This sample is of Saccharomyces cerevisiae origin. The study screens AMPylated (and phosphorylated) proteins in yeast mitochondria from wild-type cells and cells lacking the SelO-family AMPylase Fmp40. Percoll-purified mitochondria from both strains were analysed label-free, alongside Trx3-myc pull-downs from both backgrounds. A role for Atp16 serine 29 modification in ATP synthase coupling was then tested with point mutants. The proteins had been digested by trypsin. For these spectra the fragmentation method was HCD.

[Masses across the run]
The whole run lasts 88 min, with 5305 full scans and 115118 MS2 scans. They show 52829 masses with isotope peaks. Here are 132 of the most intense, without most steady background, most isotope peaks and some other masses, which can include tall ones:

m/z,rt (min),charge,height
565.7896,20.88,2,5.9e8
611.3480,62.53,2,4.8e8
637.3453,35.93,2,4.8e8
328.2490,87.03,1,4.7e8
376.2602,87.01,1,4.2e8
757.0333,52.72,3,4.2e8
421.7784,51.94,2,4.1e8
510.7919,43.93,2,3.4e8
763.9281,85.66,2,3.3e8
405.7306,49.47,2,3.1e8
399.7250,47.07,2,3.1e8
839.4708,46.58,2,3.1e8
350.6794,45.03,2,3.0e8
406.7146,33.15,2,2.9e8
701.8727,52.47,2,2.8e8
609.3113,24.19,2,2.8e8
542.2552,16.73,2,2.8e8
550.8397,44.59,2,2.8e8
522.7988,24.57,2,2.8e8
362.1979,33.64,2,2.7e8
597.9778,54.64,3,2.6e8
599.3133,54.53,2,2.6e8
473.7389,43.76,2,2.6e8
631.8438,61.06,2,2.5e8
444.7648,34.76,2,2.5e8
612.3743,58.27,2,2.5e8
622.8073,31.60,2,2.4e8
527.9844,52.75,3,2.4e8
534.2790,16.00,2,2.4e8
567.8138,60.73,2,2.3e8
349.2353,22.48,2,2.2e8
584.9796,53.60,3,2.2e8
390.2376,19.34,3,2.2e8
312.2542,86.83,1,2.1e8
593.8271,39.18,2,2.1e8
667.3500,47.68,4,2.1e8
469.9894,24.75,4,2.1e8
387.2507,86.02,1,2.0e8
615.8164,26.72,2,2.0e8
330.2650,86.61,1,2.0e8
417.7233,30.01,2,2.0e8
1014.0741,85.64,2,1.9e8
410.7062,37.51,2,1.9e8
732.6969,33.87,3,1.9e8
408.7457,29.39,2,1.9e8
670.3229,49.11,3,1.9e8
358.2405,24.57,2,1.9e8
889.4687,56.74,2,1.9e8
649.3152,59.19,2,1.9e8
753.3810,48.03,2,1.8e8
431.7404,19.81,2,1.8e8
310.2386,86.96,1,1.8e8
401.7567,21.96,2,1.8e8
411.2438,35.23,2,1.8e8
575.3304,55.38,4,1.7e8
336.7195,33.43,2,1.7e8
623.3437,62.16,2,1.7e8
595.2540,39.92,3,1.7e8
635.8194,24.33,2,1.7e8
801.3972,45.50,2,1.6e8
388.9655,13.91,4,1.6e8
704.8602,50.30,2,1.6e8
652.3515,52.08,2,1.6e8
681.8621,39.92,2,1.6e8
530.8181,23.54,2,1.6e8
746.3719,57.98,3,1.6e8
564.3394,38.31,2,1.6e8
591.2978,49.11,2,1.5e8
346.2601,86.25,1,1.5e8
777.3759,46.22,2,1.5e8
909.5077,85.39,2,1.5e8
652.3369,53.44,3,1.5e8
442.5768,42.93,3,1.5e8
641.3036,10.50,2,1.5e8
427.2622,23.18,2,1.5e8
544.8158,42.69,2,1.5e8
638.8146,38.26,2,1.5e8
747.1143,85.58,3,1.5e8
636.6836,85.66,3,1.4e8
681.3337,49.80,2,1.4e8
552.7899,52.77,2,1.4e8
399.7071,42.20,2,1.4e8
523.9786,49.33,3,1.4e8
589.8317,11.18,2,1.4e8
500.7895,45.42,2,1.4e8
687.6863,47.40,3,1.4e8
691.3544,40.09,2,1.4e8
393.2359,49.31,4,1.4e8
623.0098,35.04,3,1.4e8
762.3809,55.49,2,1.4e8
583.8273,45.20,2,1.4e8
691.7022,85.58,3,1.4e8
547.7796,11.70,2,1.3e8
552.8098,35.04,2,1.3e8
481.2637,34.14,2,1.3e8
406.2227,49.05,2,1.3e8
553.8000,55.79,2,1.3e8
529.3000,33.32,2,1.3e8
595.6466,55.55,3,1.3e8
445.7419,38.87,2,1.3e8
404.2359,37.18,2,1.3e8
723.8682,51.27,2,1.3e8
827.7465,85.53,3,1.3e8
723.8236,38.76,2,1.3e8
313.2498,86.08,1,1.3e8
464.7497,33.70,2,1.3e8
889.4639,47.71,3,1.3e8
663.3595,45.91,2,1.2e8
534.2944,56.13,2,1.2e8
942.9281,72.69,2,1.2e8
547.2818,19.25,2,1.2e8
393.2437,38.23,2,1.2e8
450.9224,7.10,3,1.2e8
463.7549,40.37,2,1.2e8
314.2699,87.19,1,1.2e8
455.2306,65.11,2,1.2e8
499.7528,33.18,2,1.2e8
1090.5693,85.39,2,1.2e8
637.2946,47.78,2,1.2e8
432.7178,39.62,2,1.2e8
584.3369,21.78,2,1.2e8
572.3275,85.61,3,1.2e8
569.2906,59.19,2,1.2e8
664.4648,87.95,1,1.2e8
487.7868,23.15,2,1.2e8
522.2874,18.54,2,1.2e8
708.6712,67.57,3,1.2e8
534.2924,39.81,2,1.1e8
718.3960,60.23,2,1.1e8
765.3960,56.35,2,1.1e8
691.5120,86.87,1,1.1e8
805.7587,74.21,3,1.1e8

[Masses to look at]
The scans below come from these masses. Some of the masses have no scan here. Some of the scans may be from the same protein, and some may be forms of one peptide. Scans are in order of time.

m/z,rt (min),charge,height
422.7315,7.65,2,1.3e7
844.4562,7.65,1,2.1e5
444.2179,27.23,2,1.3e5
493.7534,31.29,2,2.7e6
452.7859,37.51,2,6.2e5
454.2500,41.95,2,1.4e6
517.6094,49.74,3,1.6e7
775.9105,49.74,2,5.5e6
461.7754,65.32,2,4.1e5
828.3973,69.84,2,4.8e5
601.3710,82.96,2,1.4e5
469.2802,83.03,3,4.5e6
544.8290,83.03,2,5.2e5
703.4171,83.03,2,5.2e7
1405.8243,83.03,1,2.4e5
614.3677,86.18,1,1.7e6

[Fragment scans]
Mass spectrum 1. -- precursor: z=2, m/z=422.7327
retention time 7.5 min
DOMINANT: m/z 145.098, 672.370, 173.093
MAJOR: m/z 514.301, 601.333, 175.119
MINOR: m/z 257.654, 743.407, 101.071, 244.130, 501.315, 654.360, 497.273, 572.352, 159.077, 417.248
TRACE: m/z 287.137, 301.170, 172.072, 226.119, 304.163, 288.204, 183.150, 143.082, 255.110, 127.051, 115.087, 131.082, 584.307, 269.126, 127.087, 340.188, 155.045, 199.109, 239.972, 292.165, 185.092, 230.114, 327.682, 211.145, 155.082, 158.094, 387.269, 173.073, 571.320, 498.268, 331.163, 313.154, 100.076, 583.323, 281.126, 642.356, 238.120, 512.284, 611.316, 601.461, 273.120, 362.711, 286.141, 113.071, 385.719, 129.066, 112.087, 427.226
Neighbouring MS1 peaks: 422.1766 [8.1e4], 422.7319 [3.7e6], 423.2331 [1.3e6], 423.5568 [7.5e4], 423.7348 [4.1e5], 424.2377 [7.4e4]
Suggested sequence: TAASPIER
Estimated confidence: almost certain
Fragment annotation: 175.119 is y1, 304.163 is y2, 417.248 is y3, 514.301 is y4, 257.654 is y4^2+, 601.333 is y5, 301.170 is y5^2+, 672.370 is y6, 743.407 is y7, 173.093 is b2, 244.130 is b3, 331.163 is b4, 158.094 is y1-17, 287.137 is y2-17, 497.273 is y4-17, 583.323 is y5-18, 584.307 is y5-17, 292.165 is y5-18^2+, 654.360 is y6-18, 327.682 is y6-18^2+, 155.082 is b2-18, 226.119 is b3-18, 313.154 is b4-18, 145.098 is a2, 115.087 is internal AA-28, 131.082 is internal AS-28, 143.082 is internal AA, 159.077 is internal AS, 183.150 is internal PI-28, 185.092 is internal SP, 211.145 is internal PI, 230.114 is internal AAS, 340.188 is internal PIE, 112.087 is imm. R-17

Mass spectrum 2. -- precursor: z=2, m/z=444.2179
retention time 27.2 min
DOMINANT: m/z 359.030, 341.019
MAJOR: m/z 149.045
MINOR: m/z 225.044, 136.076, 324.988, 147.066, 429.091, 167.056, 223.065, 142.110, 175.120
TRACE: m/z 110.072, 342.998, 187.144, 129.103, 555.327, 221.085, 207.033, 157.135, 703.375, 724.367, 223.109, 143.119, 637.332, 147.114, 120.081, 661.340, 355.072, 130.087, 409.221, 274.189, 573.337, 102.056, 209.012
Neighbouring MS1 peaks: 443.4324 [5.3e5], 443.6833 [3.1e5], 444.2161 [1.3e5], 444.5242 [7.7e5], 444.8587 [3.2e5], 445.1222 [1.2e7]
Suggested sequence: YSLDYAR
Estimated confidence: more likely than not
Fragment annotation: 175.120 is y1, 409.221 is y3, 637.332 is y5, 724.367 is y6, 223.109 is a2, 136.076 is imm. Y

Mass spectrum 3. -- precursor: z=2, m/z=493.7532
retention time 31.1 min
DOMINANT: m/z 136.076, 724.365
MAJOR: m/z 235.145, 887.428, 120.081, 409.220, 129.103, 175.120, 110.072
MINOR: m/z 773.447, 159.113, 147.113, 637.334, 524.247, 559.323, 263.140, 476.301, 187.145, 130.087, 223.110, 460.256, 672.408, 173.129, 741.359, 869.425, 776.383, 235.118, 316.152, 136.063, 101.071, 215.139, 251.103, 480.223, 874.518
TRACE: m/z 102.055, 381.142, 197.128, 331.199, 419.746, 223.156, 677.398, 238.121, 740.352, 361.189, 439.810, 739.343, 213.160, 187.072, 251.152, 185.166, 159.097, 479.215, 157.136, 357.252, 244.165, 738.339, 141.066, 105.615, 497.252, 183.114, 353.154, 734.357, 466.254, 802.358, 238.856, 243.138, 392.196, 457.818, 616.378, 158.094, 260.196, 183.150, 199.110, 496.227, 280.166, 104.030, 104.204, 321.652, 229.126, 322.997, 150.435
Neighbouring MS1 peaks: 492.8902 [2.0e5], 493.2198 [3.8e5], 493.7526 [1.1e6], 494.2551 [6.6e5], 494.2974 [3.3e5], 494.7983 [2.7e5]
Suggested sequence: VYSLDYAR
Estimated confidence: almost certain
Fragment annotation: 175.120 is y1, 409.220 is y3, 524.247 is y4, 637.334 is y5, 724.365 is y6, 887.428 is y7, 263.140 is b2, 158.094 is y1-17, 392.196 is y3-17, 869.425 is y7-18, 235.145 is a2, 223.110 is internal YS-28, 251.103 is internal YS, 316.152 is internal SLD, 479.215 is internal YSLD, 136.076 is imm. Y

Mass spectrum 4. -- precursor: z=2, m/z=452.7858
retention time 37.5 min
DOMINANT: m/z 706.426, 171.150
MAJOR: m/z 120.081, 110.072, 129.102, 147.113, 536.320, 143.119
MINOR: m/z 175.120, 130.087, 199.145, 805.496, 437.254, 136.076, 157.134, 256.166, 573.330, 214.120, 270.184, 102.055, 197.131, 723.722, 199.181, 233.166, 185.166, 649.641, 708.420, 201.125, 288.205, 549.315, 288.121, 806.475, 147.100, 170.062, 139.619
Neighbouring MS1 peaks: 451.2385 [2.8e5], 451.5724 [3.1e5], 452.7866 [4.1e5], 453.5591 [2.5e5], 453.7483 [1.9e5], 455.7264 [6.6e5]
Suggested sequence: VVGIVVYR
Estimated confidence: almost certain
Fragment annotation: 175.120 is y1, 437.254 is y3, 536.320 is y4, 706.426 is y6, 805.496 is y7, 199.145 is b2, 256.166 is b3, 171.150 is a2, 270.184 is internal VGI, 136.076 is imm. Y

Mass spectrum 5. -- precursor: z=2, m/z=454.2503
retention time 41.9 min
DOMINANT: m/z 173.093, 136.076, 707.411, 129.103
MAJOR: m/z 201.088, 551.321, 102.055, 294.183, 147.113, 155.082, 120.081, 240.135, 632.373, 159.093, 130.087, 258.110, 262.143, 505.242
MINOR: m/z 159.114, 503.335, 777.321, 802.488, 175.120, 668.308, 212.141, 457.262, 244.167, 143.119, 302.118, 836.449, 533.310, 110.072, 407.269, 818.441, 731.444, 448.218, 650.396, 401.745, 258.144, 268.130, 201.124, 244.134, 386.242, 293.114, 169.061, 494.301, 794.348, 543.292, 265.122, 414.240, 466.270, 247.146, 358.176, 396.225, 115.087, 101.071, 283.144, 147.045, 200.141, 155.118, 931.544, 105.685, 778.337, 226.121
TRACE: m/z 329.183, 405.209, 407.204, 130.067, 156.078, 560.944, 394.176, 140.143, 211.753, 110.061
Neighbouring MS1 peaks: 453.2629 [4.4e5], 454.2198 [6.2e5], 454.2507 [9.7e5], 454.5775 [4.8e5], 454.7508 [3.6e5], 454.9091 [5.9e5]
Suggested sequence: AEGVGSLFK
Estimated confidence: almost certain
Fragment annotation: 147.113 is y1, 294.183 is y2, 407.269 is y3, 494.301 is y4, 551.321 is y5, 650.396 is y6, 707.411 is y7, 836.449 is y8, 201.088 is b2, 258.110 is b3, 129.103 is y1-18, 130.087 is y1-17, 533.310 is y5-18, 632.373 is y6-18, 818.441 is y8-18, 173.093 is a2, 201.124 is internal SL, 240.135 is internal GSL-18, 258.144 is internal GSL, 102.055 is imm. E, 120.081 is imm. F

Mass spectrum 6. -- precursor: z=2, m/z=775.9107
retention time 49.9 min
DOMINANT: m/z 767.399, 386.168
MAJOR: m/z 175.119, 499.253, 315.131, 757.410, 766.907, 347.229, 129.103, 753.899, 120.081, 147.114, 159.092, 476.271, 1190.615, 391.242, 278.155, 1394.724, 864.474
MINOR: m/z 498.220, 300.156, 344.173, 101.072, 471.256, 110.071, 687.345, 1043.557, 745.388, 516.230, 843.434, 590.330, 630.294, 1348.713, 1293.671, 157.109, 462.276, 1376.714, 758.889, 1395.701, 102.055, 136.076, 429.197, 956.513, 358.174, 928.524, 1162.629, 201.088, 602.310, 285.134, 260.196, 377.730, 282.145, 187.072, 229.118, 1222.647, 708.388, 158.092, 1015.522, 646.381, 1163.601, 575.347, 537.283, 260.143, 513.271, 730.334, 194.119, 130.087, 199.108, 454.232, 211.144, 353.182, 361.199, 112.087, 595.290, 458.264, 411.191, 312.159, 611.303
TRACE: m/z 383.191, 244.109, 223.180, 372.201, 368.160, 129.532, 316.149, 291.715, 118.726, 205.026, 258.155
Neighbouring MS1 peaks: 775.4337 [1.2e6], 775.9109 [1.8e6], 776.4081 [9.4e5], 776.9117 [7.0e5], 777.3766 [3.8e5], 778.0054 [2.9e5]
Suggested sequence: RTATQEGVISFWR
Estimated confidence: almost certain
Fragment annotation: 175.119 is y1, 361.199 is y2, 595.290 is y4, 708.388 is y5, 864.474 is y7, 1293.671 is y11, 1394.724 is y12, 258.155 is b2, 687.345 is b6, 344.173 is b6^2+, 843.434 is b8, 956.513 is b9, 1043.557 is b10, 1190.615 is b11, 1376.714 is b12, 157.109 is y1-18, 158.092 is y1-17, 513.271 is b10-18^2+, 928.524 is a9, 1162.629 is a11, 1348.713 is a12, 766.907 is precursor-18^2+, 767.399 is precursor-17^2+, 315.131 is internal QEG, 101.072 is imm. Q, 102.055 is imm. E, 112.087 is imm. R-17, 120.081 is imm. F, 159.092 is imm. W

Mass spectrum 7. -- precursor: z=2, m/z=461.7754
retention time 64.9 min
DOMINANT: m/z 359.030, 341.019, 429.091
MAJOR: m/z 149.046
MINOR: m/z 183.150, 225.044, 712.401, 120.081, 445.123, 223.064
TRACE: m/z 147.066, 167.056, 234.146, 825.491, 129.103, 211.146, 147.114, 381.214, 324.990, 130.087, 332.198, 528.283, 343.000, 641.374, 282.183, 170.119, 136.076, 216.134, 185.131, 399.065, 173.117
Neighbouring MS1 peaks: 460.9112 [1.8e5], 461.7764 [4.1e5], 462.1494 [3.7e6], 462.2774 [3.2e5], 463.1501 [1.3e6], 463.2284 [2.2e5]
Suggested sequence: PLALFFSK
Estimated confidence: highly likely
Fragment annotation: 147.114 is y1, 234.146 is y2, 381.214 is y3, 528.283 is y4, 641.374 is y5, 712.401 is y6, 825.491 is y7, 211.146 is b2, 282.183 is b3, 129.103 is y1-18, 130.087 is y1-17, 216.134 is y2-18, 183.150 is a2, 120.081 is imm. F

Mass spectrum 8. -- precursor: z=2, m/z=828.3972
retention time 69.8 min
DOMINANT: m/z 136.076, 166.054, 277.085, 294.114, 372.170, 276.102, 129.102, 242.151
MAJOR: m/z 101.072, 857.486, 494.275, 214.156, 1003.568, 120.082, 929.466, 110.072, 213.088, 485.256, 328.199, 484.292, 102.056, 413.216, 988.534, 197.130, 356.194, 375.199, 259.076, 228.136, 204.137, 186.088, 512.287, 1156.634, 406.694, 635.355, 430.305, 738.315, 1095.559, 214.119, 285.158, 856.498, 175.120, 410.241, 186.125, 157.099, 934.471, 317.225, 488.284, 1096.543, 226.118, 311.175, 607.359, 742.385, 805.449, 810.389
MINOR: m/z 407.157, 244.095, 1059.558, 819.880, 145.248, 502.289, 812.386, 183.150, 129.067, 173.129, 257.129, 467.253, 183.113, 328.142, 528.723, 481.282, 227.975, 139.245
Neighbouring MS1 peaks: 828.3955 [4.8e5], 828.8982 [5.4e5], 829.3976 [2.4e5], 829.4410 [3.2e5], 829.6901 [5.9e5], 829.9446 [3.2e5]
Suggested sequence: GVAGAGVISMYDQLQM[+15.9949]
Estimated confidence: almost certain
Fragment annotation: 166.054 is y1, 294.114 is y2, 157.099 is b2, 228.136 is b3, 285.158 is b4, 356.194 is b5, 413.216 is b6, 512.287 is b7, 102.056 is y1-64, 276.102 is y2-18, 277.085 is y2-17, 494.275 is b7-18, 607.359 is b8-18, 129.102 is a2, 328.199 is a5, 484.292 is a7, 819.880 is precursor-17^2+, 186.088 is internal GAG, 407.157 is internal YDQ, 101.072 is imm. Q, 136.076 is imm. Y

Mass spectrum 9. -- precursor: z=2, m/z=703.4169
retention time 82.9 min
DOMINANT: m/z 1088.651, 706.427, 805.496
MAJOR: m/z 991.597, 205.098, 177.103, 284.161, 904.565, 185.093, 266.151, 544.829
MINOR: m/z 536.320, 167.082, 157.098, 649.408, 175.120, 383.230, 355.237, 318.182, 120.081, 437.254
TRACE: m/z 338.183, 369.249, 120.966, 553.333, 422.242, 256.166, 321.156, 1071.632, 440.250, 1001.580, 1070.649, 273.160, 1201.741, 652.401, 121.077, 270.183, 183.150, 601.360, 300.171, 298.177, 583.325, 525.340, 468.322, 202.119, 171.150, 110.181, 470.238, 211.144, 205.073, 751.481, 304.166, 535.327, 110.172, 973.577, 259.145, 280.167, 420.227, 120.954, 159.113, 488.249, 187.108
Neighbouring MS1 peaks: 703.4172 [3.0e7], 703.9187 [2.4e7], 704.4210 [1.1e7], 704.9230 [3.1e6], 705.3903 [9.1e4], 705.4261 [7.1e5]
Against scan 4, this peptide measures about 501.26 Da heavier. The peaks in common include that scan's y1, y3, y4, y6 and y7.
Suggested sequence: GFLPSVVGIVVYR
Estimated confidence: almost certain
Fragment annotation: 175.120 is y1, 338.183 is y2, 437.254 is y3, 536.320 is y4, 649.408 is y5, 706.427 is y6, 805.496 is y7, 904.565 is y8, 991.597 is y9, 1088.651 is y10, 544.829 is y10^2+, 1201.741 is y11, 205.098 is b2, 318.182 is b3, 321.156 is y2-17, 420.227 is y3-17, 1070.649 is y10-18, 1071.632 is y10-17, 300.171 is b3-18, 583.325 is b6-18, 177.103 is a2, 157.098 is internal VG, 159.113 is internal SV-28, 167.082 is internal PS-18, 183.150 is internal LP-28, 185.093 is internal PS, 187.108 is internal SV, 211.144 is internal LP, 256.166 is internal VVG, 266.151 is internal PSV-18, 270.183 is internal VGI, 280.167 is internal LPS-18, 284.161 is internal PSV, 298.177 is internal LPS, 369.249 is internal VVGI, 383.230 is internal PSVV, 440.250 is internal PSVVG, 553.333 is internal PSVVGI, 120.081 is imm. F

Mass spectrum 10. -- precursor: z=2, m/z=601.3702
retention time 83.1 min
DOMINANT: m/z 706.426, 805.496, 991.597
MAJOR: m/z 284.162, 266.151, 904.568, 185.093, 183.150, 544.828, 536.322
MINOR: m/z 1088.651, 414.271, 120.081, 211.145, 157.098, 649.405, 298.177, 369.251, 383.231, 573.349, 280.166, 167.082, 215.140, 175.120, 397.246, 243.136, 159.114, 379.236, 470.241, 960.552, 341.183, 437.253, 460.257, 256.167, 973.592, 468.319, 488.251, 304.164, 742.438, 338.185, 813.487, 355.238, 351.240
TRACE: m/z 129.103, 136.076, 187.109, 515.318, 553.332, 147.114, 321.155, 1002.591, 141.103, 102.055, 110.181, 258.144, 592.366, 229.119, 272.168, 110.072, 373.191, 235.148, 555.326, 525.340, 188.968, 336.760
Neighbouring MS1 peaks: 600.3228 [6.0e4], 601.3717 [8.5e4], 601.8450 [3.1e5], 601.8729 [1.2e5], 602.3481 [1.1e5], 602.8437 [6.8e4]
Against scan 9, this peptide measures about 204.09 Da lighter. Shared peaks include that scan's y4, y5, y6, y7, y8, y9, y10 and y10^2+.
Suggested sequence: LPSVVGIVVYR
Estimated confidence: almost certain
Fragment annotation: 175.120 is y1, 338.185 is y2, 437.253 is y3, 536.322 is y4, 649.405 is y5, 706.426 is y6, 805.496 is y7, 904.568 is y8, 991.597 is y9, 1088.651 is y10, 544.828 is y10^2+, 211.145 is b2, 298.177 is b3, 397.246 is b4, 553.332 is b6, 321.155 is y2-17, 973.592 is y9-18, 280.166 is b3-18, 379.236 is b4-18, 183.150 is a2, 369.251 is a4, 525.340 is a6, 592.366 is precursor-18^2+, 129.103 is internal VG-28, 157.098 is internal VG, 159.114 is internal SV-28, 167.082 is internal PS-18, 185.093 is internal PS, 187.109 is internal SV, 256.167 is internal VVG, 266.151 is internal PSV-18, 284.162 is internal PSV, 383.231 is internal PSVV, 136.076 is imm. Y

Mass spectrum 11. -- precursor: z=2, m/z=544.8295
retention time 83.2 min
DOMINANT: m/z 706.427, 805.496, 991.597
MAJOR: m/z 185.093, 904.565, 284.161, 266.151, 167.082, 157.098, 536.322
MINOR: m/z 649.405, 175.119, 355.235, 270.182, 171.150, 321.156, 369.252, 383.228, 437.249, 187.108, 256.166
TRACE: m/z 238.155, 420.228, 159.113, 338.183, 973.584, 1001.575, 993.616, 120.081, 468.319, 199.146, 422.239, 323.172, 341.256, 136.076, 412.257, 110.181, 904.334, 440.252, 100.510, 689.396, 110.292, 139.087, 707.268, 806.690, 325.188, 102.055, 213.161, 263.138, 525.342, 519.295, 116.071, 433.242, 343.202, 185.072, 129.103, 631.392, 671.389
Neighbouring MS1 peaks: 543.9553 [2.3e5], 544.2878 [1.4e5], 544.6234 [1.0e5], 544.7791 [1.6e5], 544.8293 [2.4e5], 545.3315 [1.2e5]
Relative to scan 10, this peptide measures about 113.08 Da lighter. Recurring here: that scan's y2, y3, y4, y5, y6, y7, y8 and y9. Moved by the same mass: scan 10's b3 to 185.093 (b2 here), b4 to 284.161 (b3 here), b6 to 440.252 (b5 here).
Suggested sequence: PSVVGIVVYR
Estimated confidence: almost certain
Fragment annotation: 175.119 is y1, 338.183 is y2, 437.249 is y3, 536.322 is y4, 649.405 is y5, 706.427 is y6, 805.496 is y7, 904.565 is y8, 991.597 is y9, 185.093 is b2, 284.161 is b3, 383.228 is b4, 440.252 is b5, 321.156 is y2-17, 420.228 is y3-17, 519.295 is y4-17, 689.396 is y6-17, 973.584 is y9-18, 167.082 is b2-18, 266.151 is b3-18, 422.239 is b5-18, 157.098 is a2, 256.166 is a3, 355.235 is a4, 412.257 is a5, 159.113 is internal SV-28, 171.150 is internal VV-28, 187.108 is internal SV, 199.146 is internal VV, 213.161 is internal IV, 263.138 is internal VY, 270.182 is internal VGI, 369.252 is internal VVGI, 136.076 is imm. Y

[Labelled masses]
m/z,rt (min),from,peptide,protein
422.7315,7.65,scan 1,TAASPIER,PET9 (or a close relative)
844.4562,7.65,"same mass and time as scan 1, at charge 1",TAASPIER,PET9 (or a close relative)
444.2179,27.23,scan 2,YSLDYAR (uncertain),"PET9 (or a close relative), if the peptide is right"
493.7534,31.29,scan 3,VYSLDYAR,PET9 (or a close relative)
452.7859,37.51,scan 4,VVGIVVYR,PET9 (or a close relative)
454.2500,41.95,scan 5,AEGVGSLFK,PET9
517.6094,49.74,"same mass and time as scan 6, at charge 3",RTATQEGVISFWR,PET9
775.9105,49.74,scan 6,RTATQEGVISFWR,PET9
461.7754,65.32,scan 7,PLALFFSK,KGD1
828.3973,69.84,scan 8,GVAGAGVISMYDQLQM[+15.9949],PET9
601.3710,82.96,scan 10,LPSVVGIVVYR,PET9
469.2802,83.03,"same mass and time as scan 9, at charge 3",GFLPSVVGIVVYR,PET9
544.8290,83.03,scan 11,PSVVGIVVYR,PET9 (or a close relative)
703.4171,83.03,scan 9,GFLPSVVGIVVYR,PET9
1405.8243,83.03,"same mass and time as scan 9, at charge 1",GFLPSVVGIVVYR,PET9
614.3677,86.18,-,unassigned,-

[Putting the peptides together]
- Scans 1, 3, 4, 5, 6, 8, 9, 10 and 11: 9 peptides of ADP,ATP carrier protein 2 (PET9, P18239). These scans cover residues 39-46, 76-88, 145-152, 192-204, 278-286 and 295-310 of its 318 residues. 4 of the peptides could also come from a close relative. Scan 2 may belong here too.